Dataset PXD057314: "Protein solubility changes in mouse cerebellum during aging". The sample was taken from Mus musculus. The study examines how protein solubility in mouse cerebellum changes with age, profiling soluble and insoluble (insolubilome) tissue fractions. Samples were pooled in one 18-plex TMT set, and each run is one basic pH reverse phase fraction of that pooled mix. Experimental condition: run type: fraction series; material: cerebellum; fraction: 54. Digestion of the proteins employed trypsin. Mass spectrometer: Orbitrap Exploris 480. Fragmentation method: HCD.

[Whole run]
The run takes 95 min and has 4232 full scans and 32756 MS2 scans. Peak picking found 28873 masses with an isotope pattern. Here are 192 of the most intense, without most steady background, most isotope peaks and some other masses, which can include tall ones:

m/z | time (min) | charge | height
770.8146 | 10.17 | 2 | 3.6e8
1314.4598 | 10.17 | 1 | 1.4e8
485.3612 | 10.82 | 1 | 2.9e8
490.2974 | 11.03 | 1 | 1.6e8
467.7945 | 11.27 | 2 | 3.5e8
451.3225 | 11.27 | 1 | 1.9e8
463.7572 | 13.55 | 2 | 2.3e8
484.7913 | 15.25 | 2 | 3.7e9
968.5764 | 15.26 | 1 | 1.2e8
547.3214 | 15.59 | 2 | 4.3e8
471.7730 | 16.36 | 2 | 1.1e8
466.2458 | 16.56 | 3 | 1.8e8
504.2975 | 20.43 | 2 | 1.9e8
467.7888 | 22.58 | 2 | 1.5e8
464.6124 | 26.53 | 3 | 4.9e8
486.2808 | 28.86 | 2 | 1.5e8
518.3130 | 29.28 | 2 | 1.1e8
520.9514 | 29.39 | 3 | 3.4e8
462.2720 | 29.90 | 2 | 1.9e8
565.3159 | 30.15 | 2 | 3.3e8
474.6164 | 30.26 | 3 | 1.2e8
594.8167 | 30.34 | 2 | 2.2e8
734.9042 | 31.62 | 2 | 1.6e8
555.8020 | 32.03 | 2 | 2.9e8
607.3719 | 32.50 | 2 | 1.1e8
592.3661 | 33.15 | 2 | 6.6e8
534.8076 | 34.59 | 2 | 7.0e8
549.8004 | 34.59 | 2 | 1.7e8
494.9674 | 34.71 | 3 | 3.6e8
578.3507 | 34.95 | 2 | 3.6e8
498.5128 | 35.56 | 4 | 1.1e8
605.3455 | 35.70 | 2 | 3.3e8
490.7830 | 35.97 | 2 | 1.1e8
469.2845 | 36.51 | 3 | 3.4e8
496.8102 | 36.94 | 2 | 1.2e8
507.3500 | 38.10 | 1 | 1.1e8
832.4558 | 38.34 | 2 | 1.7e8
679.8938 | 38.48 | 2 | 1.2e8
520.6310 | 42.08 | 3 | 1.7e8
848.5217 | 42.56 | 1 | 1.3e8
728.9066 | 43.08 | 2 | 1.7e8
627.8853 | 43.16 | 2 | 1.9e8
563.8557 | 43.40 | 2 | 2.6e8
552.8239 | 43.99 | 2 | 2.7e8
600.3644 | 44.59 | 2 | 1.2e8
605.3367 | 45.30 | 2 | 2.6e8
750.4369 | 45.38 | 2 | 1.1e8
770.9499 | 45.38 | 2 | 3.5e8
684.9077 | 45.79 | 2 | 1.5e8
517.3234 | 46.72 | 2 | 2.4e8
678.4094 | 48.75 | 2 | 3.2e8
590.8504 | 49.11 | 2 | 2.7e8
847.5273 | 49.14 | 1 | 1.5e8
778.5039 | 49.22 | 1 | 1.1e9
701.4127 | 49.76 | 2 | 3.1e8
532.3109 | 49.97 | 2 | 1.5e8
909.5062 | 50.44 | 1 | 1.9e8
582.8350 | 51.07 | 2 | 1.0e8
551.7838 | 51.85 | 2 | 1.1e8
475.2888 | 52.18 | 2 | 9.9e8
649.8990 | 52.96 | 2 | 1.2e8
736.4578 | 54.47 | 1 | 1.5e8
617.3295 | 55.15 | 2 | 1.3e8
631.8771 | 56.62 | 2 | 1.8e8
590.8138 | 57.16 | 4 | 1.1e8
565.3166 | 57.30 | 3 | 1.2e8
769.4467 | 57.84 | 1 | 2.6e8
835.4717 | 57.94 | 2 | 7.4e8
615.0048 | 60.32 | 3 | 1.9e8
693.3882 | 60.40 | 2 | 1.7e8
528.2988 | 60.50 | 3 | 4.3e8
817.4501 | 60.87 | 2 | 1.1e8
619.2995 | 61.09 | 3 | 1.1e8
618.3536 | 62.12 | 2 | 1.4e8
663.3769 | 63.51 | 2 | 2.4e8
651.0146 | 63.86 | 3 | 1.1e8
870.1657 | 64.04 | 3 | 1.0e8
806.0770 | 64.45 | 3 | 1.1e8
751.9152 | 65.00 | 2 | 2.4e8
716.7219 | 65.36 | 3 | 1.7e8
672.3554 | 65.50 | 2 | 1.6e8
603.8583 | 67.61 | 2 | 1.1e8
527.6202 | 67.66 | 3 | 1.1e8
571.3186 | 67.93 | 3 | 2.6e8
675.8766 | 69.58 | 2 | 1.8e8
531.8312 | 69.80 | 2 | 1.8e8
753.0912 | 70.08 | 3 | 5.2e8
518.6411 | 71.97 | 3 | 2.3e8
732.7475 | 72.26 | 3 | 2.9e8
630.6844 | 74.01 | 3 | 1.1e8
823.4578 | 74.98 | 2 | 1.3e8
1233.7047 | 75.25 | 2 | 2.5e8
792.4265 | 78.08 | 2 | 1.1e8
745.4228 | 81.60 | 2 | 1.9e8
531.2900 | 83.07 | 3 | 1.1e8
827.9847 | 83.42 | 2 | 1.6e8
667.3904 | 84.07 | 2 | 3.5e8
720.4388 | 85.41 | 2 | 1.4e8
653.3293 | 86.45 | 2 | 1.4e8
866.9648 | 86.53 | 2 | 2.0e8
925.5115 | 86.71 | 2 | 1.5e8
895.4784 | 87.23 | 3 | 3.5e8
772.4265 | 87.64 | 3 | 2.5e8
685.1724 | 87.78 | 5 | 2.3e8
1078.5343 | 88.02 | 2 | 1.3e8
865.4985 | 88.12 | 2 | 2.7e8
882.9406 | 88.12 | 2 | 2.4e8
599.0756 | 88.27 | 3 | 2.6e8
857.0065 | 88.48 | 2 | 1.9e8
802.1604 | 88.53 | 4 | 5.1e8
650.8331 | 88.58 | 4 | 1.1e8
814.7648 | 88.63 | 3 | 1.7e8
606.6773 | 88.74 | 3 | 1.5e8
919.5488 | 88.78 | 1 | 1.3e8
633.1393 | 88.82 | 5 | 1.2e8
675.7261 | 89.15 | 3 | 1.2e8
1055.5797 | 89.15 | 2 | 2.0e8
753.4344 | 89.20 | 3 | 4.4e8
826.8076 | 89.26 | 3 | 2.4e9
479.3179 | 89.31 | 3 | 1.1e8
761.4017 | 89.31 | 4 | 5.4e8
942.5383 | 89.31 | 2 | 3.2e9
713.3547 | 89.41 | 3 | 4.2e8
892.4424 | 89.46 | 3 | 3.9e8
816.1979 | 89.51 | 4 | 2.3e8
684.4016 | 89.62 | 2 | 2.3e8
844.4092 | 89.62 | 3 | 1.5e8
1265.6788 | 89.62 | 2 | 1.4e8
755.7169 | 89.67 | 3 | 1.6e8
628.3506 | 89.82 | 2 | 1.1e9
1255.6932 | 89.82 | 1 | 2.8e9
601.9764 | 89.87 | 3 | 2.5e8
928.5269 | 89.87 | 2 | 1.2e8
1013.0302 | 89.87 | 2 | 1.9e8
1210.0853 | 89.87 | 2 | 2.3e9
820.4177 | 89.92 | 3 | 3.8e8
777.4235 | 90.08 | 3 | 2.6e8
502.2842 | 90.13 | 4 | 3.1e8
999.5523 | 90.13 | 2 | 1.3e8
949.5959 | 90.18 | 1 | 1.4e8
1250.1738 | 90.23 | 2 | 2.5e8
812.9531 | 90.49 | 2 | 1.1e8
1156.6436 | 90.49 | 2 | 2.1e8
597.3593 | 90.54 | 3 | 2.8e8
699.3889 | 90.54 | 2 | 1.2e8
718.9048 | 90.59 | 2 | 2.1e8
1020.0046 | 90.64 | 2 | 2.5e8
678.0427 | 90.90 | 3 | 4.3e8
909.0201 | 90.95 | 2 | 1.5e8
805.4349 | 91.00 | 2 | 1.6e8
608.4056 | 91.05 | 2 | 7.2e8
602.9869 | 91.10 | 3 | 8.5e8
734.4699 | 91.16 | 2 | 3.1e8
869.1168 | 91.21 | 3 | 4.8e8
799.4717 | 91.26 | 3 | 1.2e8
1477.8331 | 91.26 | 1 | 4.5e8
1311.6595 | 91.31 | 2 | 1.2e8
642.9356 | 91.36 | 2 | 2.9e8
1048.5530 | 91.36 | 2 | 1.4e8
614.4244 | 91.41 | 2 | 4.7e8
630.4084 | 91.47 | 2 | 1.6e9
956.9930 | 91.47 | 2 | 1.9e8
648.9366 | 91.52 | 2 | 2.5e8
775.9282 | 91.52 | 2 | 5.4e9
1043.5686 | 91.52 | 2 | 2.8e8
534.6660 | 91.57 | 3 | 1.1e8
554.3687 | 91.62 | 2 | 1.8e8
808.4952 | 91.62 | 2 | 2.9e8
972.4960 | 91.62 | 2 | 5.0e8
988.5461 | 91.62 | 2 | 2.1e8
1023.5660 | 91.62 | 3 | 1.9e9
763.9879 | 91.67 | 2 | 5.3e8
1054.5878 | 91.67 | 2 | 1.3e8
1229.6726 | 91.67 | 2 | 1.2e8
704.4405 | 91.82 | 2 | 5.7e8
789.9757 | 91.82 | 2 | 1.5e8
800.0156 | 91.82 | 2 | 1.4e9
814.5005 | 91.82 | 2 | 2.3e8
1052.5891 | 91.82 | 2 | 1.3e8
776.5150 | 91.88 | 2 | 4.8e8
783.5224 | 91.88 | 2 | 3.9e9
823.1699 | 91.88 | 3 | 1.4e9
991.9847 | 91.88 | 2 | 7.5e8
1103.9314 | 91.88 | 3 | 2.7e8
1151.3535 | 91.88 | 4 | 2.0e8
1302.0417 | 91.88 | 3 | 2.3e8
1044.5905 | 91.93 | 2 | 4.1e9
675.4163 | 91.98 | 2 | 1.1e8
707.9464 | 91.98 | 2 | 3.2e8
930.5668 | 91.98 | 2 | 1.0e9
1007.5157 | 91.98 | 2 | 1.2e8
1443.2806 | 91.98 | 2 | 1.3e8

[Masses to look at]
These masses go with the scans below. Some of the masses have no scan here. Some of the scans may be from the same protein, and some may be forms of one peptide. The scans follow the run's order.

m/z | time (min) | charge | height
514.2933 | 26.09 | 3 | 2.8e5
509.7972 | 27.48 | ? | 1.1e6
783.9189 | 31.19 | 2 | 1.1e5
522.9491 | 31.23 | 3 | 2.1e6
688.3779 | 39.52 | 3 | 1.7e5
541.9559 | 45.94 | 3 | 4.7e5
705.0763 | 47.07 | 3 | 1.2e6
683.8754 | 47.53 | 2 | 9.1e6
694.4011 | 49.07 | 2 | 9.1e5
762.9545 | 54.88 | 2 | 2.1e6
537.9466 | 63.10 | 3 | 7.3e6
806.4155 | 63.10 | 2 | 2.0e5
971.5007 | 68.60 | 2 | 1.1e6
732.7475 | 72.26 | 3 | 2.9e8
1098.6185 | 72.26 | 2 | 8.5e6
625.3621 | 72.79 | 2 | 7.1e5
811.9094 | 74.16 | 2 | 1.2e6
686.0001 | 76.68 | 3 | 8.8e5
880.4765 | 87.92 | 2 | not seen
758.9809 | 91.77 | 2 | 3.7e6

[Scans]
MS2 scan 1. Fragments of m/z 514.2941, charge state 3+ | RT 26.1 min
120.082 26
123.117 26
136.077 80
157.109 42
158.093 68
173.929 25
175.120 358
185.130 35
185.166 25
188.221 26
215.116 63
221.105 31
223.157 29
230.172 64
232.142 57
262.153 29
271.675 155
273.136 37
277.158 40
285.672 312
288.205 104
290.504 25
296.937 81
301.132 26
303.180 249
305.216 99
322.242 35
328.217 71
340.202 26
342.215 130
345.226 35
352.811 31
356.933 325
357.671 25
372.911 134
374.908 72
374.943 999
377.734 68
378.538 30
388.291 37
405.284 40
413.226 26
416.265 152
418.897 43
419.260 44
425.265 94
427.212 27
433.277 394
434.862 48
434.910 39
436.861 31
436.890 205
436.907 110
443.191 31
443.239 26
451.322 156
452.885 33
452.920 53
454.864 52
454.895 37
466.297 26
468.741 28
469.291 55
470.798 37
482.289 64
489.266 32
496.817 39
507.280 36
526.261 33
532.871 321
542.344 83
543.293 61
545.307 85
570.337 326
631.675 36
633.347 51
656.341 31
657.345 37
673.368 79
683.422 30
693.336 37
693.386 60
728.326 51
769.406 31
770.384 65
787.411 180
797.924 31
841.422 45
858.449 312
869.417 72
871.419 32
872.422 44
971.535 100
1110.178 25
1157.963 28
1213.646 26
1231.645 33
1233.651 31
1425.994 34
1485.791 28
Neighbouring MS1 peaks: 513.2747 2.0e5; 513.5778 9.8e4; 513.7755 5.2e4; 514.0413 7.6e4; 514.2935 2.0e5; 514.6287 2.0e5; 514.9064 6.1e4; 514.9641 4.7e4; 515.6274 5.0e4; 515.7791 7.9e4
Fragment annotation: 157.11 y1-H2O; 158.09 y1-NH3; 175.12 y1; 215.12 y2-NH3; 232.14 y2; 277.16 b2-NH3^2; 285.67 b2^2; 305.22 intact tag; 342.22 b3^2; 345.23 y3; 377.73 b4^2; 405.28 a1; 416.27 y4; 433.28 b1; 542.34 a2; 570.34 b2; 683.42 b3; 769.41 y7-NH3
Potential peptides: {"[TMTpro]-QHLANQQALGR selected as M+1": "35%"}

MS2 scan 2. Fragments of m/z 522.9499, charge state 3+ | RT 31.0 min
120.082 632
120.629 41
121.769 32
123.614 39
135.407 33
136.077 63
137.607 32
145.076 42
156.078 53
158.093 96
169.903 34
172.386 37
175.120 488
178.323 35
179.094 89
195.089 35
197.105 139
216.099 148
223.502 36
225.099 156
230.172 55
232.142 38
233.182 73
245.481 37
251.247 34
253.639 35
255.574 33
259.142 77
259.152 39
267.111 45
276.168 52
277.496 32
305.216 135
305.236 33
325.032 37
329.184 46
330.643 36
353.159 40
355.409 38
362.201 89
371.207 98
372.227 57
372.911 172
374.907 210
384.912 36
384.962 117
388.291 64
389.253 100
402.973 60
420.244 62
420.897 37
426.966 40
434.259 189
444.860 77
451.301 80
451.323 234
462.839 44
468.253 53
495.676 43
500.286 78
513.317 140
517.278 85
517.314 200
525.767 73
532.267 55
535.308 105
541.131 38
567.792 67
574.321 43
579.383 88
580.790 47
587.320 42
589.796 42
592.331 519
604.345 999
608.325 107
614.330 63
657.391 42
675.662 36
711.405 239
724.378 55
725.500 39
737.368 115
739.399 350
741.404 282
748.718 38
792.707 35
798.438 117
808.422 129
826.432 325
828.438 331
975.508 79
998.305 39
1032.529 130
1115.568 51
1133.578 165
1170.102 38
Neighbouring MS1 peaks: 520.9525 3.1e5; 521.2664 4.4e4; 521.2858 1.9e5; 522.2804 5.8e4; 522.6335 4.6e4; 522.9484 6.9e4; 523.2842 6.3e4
Fragment annotation: 120.08 imm(F); 158.09 y1-NH3; 175.12 y1; 197.11 internal-SH-CO; 216.10 internal-SQ; 225.10 internal-SH; 259.14 y2-NH3; 276.17 y2; 305.22 intact tag; 329.18 internal-SQI; 353.16 internal-HSQ; 362.20 y6-H2O^2; 371.21 y6^2; 372.23 y3-NH3; 389.25 y3; 434.26 b1; 500.29 y4-NH3; 517.28 prec-NH3^3; 517.31 y4; 525.77 b7^2; 535.31 b2; 574.32 b3-H2O; 580.79 b8-H2O^2; 587.32 y5-NH3; 589.80 b8^2; 592.33 b3; 604.35 y5; 711.41 a4; 724.38 y6-NH3; 739.40 b4; 741.40 y6; 798.44 a5; 808.42 b5-H2O; 826.43 b5; 828.44 y7; 975.51 y8; 1032.53 y9; 1115.57 y10-H2O; 1133.58 y10
Potential peptides: {"[TMTpro]-ETGFSHSQITR": "99%"}

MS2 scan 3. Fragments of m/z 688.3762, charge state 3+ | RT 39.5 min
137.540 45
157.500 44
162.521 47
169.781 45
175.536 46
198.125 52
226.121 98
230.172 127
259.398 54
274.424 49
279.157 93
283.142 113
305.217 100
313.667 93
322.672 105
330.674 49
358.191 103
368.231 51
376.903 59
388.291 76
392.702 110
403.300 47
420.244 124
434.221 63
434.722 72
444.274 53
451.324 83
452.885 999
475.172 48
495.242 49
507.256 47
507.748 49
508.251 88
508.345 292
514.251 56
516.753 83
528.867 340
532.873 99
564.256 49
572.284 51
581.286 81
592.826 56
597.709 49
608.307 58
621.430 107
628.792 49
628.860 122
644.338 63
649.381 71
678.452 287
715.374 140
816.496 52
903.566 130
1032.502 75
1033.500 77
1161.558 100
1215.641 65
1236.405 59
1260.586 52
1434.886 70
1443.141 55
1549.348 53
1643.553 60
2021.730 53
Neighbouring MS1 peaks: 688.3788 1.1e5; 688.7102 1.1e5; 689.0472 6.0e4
Fragment annotation: 279.16 b2^2; 283.14 internal-PQG; 305.22 intact tag; 313.67 b3-H2O^2; 322.67 b3^2; 358.19 b4^2; 392.70 b5-H2O^2; 420.24 b1; 451.32 y1; 507.75 b7-H2O^2; 508.35 y2; 516.75 b7^2; 621.43 y3; 644.34 b3; 678.45 y4; 715.37 b4; 903.57 y6; 1032.50 b7; 1033.50 b7 iso1
Potential peptides: {"[TMTpro]-DHSASTEQPQGLGK[TMTpro]": "99%"}

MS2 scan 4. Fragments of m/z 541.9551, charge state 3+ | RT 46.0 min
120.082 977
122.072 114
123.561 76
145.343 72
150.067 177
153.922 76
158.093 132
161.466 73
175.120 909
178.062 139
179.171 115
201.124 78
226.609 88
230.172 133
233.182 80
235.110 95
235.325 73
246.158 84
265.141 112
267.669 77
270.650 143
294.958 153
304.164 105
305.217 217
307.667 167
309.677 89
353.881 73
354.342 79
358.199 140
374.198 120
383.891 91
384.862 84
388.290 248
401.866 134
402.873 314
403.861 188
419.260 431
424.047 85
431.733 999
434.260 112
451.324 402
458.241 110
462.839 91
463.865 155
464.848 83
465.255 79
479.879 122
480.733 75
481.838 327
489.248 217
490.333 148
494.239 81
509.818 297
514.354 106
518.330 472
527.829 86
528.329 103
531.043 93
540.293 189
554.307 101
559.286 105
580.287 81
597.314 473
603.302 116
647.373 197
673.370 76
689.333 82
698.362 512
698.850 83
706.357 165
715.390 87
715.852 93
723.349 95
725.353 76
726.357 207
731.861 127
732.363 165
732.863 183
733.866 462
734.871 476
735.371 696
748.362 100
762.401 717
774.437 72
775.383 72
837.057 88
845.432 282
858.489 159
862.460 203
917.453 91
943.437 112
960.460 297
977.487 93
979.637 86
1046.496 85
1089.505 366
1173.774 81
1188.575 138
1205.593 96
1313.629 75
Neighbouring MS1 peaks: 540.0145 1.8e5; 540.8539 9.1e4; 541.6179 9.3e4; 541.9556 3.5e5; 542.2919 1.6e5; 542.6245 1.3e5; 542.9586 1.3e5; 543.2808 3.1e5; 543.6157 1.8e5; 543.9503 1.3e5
Fragment annotation: 120.08 imm(F); 158.09 y1-NH3; 175.12 y1; 270.65 y4-NH3^2; 304.16 y2; 305.22 intact tag; 358.20 y6^2; 419.26 b1; 431.73 y7^2; 480.73 y8-NH3^2; 489.25 y8^2; 490.33 a2; 518.33 b2; 540.29 y4-NH3; 597.31 y5-NH3; 603.30 y10^2; 647.37 b3; 698.36 y6-NH3; 715.39 y6; 762.40 b4; 845.43 y7-NH3; 862.46 y7; 960.46 y8-NH3; 977.49 y8; 1089.51 y9-NH3; 1188.58 y10-NH3; 1205.59 y10
Potential peptides: {"[TMTpro]-NVEDFTGPRER": "99%"}

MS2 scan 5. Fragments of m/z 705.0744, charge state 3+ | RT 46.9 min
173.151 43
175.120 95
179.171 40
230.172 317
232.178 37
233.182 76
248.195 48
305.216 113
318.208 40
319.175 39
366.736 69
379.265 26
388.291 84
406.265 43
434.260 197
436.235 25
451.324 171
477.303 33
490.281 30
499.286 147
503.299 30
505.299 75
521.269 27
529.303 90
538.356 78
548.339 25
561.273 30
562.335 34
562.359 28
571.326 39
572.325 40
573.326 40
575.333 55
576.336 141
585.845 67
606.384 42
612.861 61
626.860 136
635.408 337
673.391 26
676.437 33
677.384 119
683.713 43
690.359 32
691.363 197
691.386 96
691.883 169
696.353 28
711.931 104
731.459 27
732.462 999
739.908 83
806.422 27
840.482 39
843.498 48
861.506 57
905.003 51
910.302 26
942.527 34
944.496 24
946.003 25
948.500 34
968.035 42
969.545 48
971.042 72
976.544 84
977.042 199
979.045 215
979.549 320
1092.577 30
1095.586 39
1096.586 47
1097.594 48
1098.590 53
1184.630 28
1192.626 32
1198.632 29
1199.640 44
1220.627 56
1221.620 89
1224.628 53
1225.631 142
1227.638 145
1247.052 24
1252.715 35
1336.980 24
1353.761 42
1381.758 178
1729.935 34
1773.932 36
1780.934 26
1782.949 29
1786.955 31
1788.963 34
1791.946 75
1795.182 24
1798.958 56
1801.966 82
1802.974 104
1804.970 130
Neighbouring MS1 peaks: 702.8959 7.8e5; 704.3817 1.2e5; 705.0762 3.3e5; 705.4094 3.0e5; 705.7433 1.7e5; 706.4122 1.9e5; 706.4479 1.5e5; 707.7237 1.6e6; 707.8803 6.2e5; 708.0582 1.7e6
Fragment annotation: 305.22 intact tag; 318.21 y3^2; 366.74 y4^2; 406.27 a1; 434.26 b1; 451.32 y1; 477.30 a2; 505.30 b2; 538.36 y2; 548.34 a3; 562.34 b5^2; 576.34 b3; 626.86 b6^2; 635.41 y3; 677.38 internal-DK[TMTpro]E; 691.36 b4; 691.39 b7^2; 711.93 y7^2; 732.46 y4; 739.91 b8^2; 806.42 internal-DK[TMTpro]EE; 840.48 y10^2; 843.50 y5-H2O; 861.51 y5; 1252.72 b6; 1353.76 a7; 1381.76 b7
Potential peptides: {"[TMTpro]-EAADK[TMTpro]EEPPSK[TMTpro]": "99%"}

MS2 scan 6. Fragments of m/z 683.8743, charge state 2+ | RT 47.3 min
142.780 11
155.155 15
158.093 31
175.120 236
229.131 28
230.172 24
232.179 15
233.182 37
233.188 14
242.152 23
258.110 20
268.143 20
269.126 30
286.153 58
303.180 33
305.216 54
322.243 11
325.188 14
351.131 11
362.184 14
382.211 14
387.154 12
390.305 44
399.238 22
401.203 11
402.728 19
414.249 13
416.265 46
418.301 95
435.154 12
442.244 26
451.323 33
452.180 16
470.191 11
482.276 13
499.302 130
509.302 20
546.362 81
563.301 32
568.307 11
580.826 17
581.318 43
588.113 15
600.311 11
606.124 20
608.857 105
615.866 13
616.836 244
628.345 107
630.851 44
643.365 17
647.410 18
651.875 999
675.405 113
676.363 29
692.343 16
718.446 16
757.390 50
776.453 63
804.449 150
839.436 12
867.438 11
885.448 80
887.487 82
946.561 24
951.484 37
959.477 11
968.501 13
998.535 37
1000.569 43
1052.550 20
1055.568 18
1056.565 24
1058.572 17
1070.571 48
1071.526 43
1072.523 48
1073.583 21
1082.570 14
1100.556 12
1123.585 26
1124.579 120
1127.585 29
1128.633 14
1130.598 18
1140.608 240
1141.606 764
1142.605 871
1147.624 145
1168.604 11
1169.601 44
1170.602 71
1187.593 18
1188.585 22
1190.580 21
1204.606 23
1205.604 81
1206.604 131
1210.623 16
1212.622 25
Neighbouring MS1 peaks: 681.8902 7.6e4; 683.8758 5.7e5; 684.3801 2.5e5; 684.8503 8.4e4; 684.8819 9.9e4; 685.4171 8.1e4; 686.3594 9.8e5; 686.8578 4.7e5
Fragment annotation: 158.09 y1-NH3; 175.12 y1; 286.15 y2-NH3; 303.18 y2; 305.22 intact tag; 390.31 a1; 399.24 y3-NH3; 416.27 y3; 418.30 b1; 499.30 y4-CH4SO; 546.36 b2; 563.30 y4; 628.35 y5-CH4SO; 647.41 a3; 651.88 prec-CH4SO^2; 675.41 b3; 692.34 y5; 757.39 y6-CH4SO; 776.45 a4; 804.45 b4; 885.45 y7-CH4SO; 887.49 b5-CH4SO; 951.48 b5; 1000.57 b6-CH4SO; 1128.63 b7-CH4SO
Potential peptides: {"[TMTpro]-LQEEM[Oxidation]LQR": "99%"}

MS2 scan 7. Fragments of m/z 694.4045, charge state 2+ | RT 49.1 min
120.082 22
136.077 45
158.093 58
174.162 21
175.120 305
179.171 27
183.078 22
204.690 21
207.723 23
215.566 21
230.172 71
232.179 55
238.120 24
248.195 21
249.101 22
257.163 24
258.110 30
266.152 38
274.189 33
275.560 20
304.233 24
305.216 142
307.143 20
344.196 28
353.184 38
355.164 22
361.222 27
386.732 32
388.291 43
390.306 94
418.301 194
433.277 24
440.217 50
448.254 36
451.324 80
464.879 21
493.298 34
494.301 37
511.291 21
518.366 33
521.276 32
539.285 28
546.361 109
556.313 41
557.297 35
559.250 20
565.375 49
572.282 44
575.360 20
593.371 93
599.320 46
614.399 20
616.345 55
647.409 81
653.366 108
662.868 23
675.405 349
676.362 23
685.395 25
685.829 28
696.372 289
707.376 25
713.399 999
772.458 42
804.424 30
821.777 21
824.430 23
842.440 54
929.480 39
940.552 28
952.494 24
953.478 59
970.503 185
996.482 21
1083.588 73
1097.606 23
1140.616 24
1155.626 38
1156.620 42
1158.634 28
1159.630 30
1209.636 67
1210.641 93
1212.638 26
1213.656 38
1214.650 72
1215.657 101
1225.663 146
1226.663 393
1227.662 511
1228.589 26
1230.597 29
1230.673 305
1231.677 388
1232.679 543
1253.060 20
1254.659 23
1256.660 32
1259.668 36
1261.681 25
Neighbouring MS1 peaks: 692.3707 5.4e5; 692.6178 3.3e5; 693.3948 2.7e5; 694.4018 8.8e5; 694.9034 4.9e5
Fragment annotation: 158.09 y1-NH3; 175.12 y1; 257.16 y2-NH3; 266.15 internal-PPA; 274.19 y2; 305.22 intact tag; 344.20 y3-NH3; 353.18 internal-PPAS; 355.16 internal-QEP; 361.22 y3; 390.31 a1; 418.30 b1; 440.22 internal-PPASS; 448.25 y4; 518.37 a2; 539.29 internal-PPASSV; 546.36 b2; 599.32 y6-NH3; 616.35 y6; 647.41 a3; 675.41 b3; 685.40 prec-H2O^2; 696.37 y7-NH3; 713.40 y7; 772.46 b4; 824.43 y8-H2O; 842.44 y8; 940.55 b6; 952.49 y9-H2O; 953.48 y9-NH3; 970.50 y9
Potential peptides: {"[TMTpro]-LQEPPASSVR": "99%"}

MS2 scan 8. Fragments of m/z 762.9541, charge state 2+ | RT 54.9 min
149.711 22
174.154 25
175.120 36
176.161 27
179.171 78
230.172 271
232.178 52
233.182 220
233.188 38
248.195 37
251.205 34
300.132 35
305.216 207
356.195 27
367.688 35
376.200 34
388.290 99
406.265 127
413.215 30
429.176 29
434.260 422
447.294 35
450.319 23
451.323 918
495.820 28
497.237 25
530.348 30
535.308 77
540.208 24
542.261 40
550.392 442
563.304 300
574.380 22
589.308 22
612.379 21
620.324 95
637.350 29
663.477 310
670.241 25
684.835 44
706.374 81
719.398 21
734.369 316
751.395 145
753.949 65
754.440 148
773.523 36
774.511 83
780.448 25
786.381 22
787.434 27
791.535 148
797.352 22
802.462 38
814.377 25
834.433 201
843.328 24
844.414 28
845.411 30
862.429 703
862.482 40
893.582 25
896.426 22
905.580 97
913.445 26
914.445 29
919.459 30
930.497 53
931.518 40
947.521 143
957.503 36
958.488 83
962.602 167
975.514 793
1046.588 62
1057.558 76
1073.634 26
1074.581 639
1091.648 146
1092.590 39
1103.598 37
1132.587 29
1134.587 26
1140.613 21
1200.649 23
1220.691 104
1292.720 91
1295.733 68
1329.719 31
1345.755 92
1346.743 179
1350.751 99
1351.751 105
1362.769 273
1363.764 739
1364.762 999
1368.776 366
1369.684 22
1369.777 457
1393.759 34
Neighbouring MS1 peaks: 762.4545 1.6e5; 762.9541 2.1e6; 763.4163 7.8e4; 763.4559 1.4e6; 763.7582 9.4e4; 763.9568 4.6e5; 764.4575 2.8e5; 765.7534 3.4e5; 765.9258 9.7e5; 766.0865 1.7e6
Fragment annotation: 300.13 internal-GNQ; 305.22 intact tag; 356.20 internal-NQL; 406.27 a1; 413.22 internal-GNQL; 429.18 internal-EGNQ; 434.26 b1; 451.32 y1; 535.31 a2; 550.39 y2; 563.30 b2; 620.32 b3; 663.48 y3; 706.37 a4; 734.37 b4; 753.95 prec-H2O^2; 754.44 prec-NH3^2; 773.52 y4-H2O; 774.51 y4-NH3; 791.54 y4; 834.43 a5; 844.41 b5-H2O; 845.41 b5-H2O iso1; 862.43 b5; 905.58 y5; 947.52 a6; 957.50 b6-H2O; 958.49 b6-NH3; 962.60 y6; 975.51 b6; 1046.59 a7; 1057.56 b7-NH3; 1073.63 y7-H2O; 1074.58 b7; 1091.65 y7
Potential peptides: {"[TMTpro]-EEGNQLVK[TMTpro]": "99%"}

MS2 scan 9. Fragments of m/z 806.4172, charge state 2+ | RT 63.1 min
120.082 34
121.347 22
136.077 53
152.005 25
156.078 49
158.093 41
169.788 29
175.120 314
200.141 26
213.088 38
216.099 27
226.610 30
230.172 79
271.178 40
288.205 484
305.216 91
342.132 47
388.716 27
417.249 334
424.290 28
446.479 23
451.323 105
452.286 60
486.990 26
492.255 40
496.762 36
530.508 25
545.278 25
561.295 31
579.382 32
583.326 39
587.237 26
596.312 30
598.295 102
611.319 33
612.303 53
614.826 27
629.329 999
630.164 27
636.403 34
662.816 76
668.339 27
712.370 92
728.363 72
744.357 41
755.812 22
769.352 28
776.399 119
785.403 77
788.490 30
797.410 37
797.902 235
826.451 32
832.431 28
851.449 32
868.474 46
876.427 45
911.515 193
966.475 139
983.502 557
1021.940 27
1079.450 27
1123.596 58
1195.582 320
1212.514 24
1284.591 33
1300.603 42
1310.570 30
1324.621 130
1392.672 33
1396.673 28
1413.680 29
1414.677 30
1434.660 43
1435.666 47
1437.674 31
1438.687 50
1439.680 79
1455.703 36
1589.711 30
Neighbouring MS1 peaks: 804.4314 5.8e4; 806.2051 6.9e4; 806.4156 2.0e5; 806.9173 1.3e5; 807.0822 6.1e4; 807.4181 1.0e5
Fragment annotation: 120.08 imm(F); 158.09 y1-NH3; 175.12 y1; 213.09 internal-DP; 271.18 y2-NH3; 288.21 y2; 305.22 intact tag; 342.13 internal-PDE; 417.25 y3; 424.29 a1; 452.29 b1; 492.26 b5^2; 583.33 b2; 598.30 b7^2; 611.32 y5-H2O; 612.30 y5-NH3; 629.33 y5; 662.82 b8^2; 712.37 b3; 744.36 y6; 797.41 prec-H2O^2; 797.90 prec-NH3^2; 851.45 b4-NH3; 868.47 b4; 966.48 b5-NH3; 983.50 b5; 1195.58 b7; 1324.62 b8
Potential peptides: {"[TMTpro]-FMERDPDELR": "99%"}

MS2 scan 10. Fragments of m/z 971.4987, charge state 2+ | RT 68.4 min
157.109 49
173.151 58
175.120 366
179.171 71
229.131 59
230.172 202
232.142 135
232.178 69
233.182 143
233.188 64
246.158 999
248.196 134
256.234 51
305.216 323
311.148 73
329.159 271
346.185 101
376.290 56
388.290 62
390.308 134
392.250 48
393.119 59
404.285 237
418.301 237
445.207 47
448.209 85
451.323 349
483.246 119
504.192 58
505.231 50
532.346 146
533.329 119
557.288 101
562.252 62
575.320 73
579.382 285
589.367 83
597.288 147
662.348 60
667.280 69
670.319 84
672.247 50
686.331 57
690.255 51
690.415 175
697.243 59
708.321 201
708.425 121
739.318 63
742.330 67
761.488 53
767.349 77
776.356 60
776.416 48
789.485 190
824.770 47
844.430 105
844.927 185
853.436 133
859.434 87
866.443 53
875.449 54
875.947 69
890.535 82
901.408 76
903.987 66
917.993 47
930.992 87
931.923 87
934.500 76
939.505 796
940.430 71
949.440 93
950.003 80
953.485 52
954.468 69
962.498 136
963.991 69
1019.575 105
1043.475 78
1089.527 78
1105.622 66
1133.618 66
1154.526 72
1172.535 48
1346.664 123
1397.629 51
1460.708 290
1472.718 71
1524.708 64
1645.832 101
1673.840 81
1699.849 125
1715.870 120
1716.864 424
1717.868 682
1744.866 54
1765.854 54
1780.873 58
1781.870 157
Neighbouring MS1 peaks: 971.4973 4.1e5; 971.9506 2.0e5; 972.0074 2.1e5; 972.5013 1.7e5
Fragment annotation: 157.11 y1-H2O; 175.12 y1; 229.13 y2-NH3; 246.16 y2; 305.22 intact tag; 390.31 a1; 418.30 b1; 445.21 y4-NH3; 532.35 b2; 575.32 y5; 589.37 b3; 662.35 y6; 690.42 b4; 761.49 a5; 789.49 b5; 859.43 y8-CH4SO; 890.54 b6; 939.51 prec-CH4SO^2; 962.50 prec-H2O^2; 1019.58 b7; 1089.53 y10-CH4SO; 1105.62 a8; 1133.62 b8; 1346.66 y13-CH4SO; 1460.71 y14-CH4SO; 1524.71 y14
Potential peptides: {"[TMTpro]-INGTVTENM[Oxidation]SLTDAR": "90%"}

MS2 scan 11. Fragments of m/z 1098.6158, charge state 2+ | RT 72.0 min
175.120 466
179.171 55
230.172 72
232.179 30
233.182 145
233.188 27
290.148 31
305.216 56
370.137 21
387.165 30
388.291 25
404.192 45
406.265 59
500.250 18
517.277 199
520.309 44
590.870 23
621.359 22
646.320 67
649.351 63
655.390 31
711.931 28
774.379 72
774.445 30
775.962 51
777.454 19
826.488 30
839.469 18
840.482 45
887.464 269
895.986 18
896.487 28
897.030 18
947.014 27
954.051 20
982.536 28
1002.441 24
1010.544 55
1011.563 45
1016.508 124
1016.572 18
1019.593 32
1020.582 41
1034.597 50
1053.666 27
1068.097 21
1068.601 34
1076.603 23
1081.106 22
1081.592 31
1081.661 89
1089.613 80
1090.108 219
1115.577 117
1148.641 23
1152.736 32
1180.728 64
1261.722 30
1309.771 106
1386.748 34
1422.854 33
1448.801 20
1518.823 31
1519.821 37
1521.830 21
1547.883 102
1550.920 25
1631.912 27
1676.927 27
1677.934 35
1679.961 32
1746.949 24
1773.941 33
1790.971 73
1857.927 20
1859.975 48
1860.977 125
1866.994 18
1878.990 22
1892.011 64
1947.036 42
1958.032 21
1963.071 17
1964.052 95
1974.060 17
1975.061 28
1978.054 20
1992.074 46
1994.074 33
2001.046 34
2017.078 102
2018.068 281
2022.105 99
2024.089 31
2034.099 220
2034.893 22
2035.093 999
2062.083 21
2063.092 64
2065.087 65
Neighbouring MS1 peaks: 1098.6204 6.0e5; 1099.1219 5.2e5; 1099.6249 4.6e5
Fragment annotation: 175.12 y1; 290.15 y2; 305.22 intact tag; 387.17 y3-NH3; 404.19 y3; 406.27 b1; 500.25 y4-NH3; 517.28 y4; 520.31 b2; 621.36 a3; 646.32 y5; 649.35 b3; 655.39 b6^2; 711.93 b7^2; 774.38 y6; 774.45 y10^2; 775.96 b8^2; 840.48 b9^2; 887.46 y7; 895.99 y12^2; 896.49 y12^2 iso1; 897.03 b10^2; 954.05 b11^2; 1011.56 b12^2; 1016.51 y8; 1053.67 a4; 1081.66 b4; 1089.61 prec-H2O^2; 1090.11 prec-NH3^2; 1115.58 y9; 1152.74 a5; 1180.73 b5; 1309.77 b6; 1422.85 b7; 1547.88 y10; 1550.92 b8; 1676.93 y11; 1677.93 y11 iso1; 1679.96 b9; 1773.94 y12-NH3; 1790.97 y12; 2022.11 b12
Potential peptides: {"[TMTpro]-TNEK[TMTpro]VELQELNDR": "99%"}

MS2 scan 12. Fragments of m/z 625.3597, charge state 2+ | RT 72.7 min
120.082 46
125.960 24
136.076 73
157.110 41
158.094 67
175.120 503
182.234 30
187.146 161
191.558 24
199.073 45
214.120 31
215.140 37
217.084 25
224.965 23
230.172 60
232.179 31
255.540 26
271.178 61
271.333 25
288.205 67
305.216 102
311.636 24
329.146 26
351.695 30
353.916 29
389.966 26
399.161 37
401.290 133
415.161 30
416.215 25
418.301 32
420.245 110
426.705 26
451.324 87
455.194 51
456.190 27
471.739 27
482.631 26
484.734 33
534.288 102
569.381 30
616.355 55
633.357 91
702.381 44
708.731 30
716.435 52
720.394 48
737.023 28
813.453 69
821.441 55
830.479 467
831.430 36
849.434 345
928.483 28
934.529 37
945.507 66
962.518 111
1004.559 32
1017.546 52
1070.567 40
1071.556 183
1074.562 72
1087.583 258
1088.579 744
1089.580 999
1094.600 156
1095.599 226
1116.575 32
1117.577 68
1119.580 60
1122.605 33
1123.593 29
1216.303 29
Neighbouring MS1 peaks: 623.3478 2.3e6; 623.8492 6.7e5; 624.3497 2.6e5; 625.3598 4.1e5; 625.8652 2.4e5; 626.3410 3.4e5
Fragment annotation: 157.11 y1-H2O; 158.09 y1-NH3; 175.12 y1; 271.18 y2-NH3; 288.21 y2; 305.22 intact tag; 401.29 y3; 420.25 b1; 534.29 b2; 616.36 prec-H2O^2; 633.36 b3; 702.38 b4-H2O; 716.44 y6; 720.39 b4; 813.45 y7-NH3; 821.44 a5; 830.48 y7; 831.43 b5-H2O; 849.43 b5; 934.53 a6; 962.52 b6
Potential peptides: {"[TMTpro]-DNVSEILR": "99%"}

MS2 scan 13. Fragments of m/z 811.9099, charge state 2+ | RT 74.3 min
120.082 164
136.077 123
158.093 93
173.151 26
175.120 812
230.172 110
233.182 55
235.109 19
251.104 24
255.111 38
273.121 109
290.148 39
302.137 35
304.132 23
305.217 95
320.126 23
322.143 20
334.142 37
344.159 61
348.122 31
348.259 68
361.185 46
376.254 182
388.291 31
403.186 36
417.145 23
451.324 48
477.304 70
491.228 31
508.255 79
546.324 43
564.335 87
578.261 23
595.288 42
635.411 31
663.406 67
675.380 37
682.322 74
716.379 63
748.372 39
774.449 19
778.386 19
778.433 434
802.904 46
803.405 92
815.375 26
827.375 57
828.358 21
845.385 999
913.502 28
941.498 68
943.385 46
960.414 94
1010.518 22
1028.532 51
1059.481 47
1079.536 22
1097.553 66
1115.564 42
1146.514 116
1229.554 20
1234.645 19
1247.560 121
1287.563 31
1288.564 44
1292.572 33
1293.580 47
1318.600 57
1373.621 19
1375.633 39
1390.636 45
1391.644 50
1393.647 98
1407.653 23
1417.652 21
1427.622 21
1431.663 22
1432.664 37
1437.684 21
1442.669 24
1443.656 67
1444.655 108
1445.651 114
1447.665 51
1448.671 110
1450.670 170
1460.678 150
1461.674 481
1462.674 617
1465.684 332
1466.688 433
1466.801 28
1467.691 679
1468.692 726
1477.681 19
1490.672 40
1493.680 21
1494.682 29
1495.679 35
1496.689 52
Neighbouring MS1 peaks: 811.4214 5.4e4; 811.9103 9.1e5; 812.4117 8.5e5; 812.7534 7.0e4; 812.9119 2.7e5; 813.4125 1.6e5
Fragment annotation: 120.08 imm(F); 136.08 imm(Y); 158.09 y1-NH3; 175.12 y1; 235.11 internal-SF; 251.10 internal-YS; 273.12 y2-NH3; 290.15 y2; 302.14 internal-SVD; 304.13 internal-SSF-H2O; 305.22 intact tag; 322.14 internal-SSF; 334.14 internal-FAD; 344.16 y3-NH3; 348.26 a1; 361.19 y3; 376.25 b1; 403.19 internal-TSVD; 477.30 b2; 491.23 y4-NH3; 508.26 y4; 546.32 b3-H2O; 564.34 b3; 578.26 y5-NH3; 595.29 y5; 635.41 a4; 663.41 b4; 682.32 y6; 778.43 b5; 802.90 prec-H2O^2; 827.38 y7-H2O; 828.36 y7-NH3; 845.39 y7; 913.50 a6; 941.50 b6; 943.39 y8-NH3; 960.41 y8; 1010.52 b7-H2O; 1028.53 b7; 1059.48 y9; 1097.55 b8-H2O; 1115.56 b8; 1146.51 y10; 1229.55 y11-H2O; 1247.56 y11
Potential peptides: {"[TMTpro]-ATSVDYSSFADR": "99%"}

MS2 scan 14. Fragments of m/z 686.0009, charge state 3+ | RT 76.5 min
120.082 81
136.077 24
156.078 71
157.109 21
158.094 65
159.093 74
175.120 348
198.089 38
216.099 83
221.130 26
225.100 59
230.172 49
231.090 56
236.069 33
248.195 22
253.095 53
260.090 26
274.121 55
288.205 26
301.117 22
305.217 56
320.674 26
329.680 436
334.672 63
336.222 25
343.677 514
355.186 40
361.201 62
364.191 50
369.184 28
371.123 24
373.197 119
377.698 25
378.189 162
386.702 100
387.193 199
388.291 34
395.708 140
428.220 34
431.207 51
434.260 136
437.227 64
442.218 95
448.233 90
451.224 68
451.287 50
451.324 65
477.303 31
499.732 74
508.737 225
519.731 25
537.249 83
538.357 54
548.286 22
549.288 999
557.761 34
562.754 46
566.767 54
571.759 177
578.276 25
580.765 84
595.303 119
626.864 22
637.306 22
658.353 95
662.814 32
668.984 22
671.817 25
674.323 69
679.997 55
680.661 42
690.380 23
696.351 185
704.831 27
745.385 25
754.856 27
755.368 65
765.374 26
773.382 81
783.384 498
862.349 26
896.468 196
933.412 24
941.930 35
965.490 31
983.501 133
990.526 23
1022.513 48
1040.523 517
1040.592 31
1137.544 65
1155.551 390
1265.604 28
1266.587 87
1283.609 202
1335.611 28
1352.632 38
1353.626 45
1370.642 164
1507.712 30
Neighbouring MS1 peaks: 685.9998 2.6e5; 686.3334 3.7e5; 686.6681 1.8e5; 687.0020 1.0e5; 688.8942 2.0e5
Fragment annotation: 120.08 imm(F); 157.11 y1-H2O; 158.09 y1-NH3; 159.09 imm(W); 175.12 y1; 198.09 internal-SQ-H2O; 216.10 internal-SQ; 225.10 internal-HS; 253.10 internal-DH; 260.09 internal-DGS; 274.12 internal-SW; 301.12 internal-QDG; 305.22 intact tag; 334.67 b3-H2O^2; 343.68 b3^2; 361.20 y2; 378.19 b4-H2O^2; 387.19 b4^2; 431.21 y3-NH3; 434.26 b1; 442.22 b5-H2O^2; 448.23 y3; 451.22 b5^2; 499.73 b6-H2O^2; 508.74 b6^2; 537.25 b7^2; 549.29 b2; 571.76 b8-H2O^2; 578.28 y10^2; 580.77 b8^2; 595.30 y4; 637.31 b9^2; 658.35 a3; 671.82 b10-H2O^2; 680.00 prec-H2O^3; 696.35 y5; 745.39 a4; 755.37 b4-H2O; 765.37 y6-H2O; 773.38 b4; 783.38 y6; 896.47 y7; 965.49 y8-H2O; 983.50 y8; 1022.51 y9-H2O; 1040.52 y9; 1137.54 y10-H2O; 1155.55 y10; 1265.60 y11-H2O; 1266.59 y11-NH3; 1283.61 y11; 1352.63 y12-H2O; 1353.63 y12-NH3; 1370.64 y12; 1507.71 y13
Potential peptides: {"[TMTpro]-EDHSQDGSLSTFSWR": "99%"}

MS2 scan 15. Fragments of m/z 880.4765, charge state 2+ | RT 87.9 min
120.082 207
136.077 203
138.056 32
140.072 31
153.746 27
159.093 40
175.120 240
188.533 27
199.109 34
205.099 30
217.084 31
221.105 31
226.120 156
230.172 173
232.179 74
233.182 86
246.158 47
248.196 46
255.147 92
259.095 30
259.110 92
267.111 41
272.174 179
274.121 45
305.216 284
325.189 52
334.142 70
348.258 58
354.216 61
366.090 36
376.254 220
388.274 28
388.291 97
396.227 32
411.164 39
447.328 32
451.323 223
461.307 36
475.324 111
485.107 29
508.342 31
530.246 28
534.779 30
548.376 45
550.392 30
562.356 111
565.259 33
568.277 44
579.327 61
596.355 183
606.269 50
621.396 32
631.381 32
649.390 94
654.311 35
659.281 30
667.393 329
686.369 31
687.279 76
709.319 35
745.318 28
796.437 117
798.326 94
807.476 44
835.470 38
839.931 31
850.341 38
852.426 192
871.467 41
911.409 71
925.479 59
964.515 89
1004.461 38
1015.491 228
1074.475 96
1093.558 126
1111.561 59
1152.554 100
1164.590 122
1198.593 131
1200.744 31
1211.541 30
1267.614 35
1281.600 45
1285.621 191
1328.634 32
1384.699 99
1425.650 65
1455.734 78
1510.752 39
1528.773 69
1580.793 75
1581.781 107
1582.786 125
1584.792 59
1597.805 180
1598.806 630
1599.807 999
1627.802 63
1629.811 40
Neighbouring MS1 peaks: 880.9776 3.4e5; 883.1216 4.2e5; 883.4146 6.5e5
Fragment annotation: 159.09 imm(W); 175.12 y1; 255.15 y2-NH3; 272.17 y2; 305.22 intact tag; 325.19 internal-PQV; 348.26 a1; 354.22 y3-NH3; 376.25 b1; 396.23 internal-APQV; 447.33 a2; 475.32 b2; 562.36 b3; 579.33 y5-NH3; 596.36 y5; 621.40 a4; 631.38 b4-H2O; 649.39 b4; 667.39 y6; 796.44 y7; 807.48 a5; 835.47 b5; 871.47 prec-H2O^2; 925.48 y8; 964.52 b6; 1093.56 b7; 1111.56 y9; 1164.59 b8; 1198.59 y10; 1267.61 y11-H2O; 1285.62 y11; 1384.70 y12
Potential peptides: {"[TMTpro]-AVSSWEEAPQVPR": "99%"}

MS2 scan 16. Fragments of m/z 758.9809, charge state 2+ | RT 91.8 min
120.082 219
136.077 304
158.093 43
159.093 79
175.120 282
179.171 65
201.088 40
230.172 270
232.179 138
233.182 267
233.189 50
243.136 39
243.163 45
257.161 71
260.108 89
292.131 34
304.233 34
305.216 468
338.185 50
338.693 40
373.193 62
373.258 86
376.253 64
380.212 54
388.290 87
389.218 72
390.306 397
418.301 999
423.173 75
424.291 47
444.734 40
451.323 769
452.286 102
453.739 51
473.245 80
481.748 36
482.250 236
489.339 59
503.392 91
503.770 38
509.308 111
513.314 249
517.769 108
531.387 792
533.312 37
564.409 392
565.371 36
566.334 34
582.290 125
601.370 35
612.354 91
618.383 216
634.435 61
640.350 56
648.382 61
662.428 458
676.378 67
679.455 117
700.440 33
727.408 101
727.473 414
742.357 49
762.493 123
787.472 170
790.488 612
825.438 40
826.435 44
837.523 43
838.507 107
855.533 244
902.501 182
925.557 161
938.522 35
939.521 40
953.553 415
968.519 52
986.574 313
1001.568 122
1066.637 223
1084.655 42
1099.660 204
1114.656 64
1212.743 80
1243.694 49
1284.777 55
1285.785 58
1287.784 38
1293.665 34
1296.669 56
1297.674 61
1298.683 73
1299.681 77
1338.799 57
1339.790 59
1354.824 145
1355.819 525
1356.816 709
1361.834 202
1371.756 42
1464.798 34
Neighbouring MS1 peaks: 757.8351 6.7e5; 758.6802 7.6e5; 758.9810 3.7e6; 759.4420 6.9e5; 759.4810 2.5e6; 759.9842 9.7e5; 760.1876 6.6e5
Fragment annotation: 136.08 imm(Y); 260.11 internal-MQ; 292.13 internal-QY; 305.22 intact tag; 373.19 internal-IMQ; 390.31 a1; 418.30 b1; 423.17 internal-MQY; 451.32 y1; 503.39 a2; 531.39 b2; 564.41 y2; 634.44 a3; 662.43 b3; 727.47 y3; 762.49 a4; 790.49 b4; 837.52 y4-H2O; 838.51 y4-NH3; 855.53 y4; 925.56 a5; 953.55 b5; 986.57 y5; 1066.64 b6; 1099.66 y6
Potential peptides: {"[TMTpro]-LIMQYLK[TMTpro]": "99%"}

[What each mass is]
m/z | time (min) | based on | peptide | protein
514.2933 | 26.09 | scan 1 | [TMTpro]-QHLANQQALGR selected as M+1 (only a guess) | -
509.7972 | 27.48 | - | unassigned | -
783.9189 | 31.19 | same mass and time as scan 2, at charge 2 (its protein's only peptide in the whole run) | [TMTpro]-ETGFSHSQITR | Chp1 (rests on one peptide)
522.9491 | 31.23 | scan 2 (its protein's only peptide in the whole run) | [TMTpro]-ETGFSHSQITR | Chp1 (rests on one peptide)
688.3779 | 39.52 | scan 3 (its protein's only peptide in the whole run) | [TMTpro]-DHSASTEQPQGLGK[TMTpro] | Zc3hav1l (rests on one peptide)
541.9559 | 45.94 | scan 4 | [TMTpro]-NVEDFTGPRER | Spcs3
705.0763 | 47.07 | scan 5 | [TMTpro]-EAADK[TMTpro]EEPPSK[TMTpro] | Cpsf1
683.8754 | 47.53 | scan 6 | [TMTpro]-LQEEM[Oxidation]LQR | Vim
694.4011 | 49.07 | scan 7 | [TMTpro]-LQEPPASSVR | Cpsf1
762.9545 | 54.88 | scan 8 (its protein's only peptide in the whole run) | [TMTpro]-EEGNQLVK[TMTpro] | Spag1 (rests on one peptide)
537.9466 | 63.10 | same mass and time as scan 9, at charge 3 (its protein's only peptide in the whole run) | [TMTpro]-FMERDPDELR | Uchl3 (or a close relative) (rests on one peptide)
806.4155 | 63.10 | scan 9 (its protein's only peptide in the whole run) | [TMTpro]-FMERDPDELR | Uchl3 (or a close relative) (rests on one peptide)
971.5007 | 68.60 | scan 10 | [TMTpro]-INGTVTENM[Oxidation]SLTDAR | Tjp2
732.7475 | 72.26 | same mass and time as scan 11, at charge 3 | [TMTpro]-TNEK[TMTpro]VELQELNDR | Vim (or a close relative)
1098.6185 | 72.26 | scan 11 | [TMTpro]-TNEK[TMTpro]VELQELNDR | Vim (or a close relative)
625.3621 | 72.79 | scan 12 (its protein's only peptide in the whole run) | [TMTpro]-DNVSEILR | Baz2a (rests on one peptide)
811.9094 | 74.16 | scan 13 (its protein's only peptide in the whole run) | [TMTpro]-ATSVDYSSFADR | C2cd5 (rests on one peptide)
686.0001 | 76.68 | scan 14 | [TMTpro]-EDHSQDGSLSTFSWR | Cspg4
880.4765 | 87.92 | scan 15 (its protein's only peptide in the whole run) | [TMTpro]-AVSSWEEAPQVPR | Cntrob (rests on one peptide)
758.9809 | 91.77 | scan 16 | [TMTpro]-LIMQYLK[TMTpro] | Smu1

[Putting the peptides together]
- Scans 5 and 7: 2 peptides of Cleavage and polyadenylation specificity factor subunit 1 (Cpsf1, Q9EPU4). These scans cover residues 400-420 of its 1441 residues.
- Scans 6 and 11: 2 peptides of Vimentin (Vim, P20152). These scans cover residues 101-113 and 189-196 of its 466 residues. 1 of the peptides could also come from a close relative.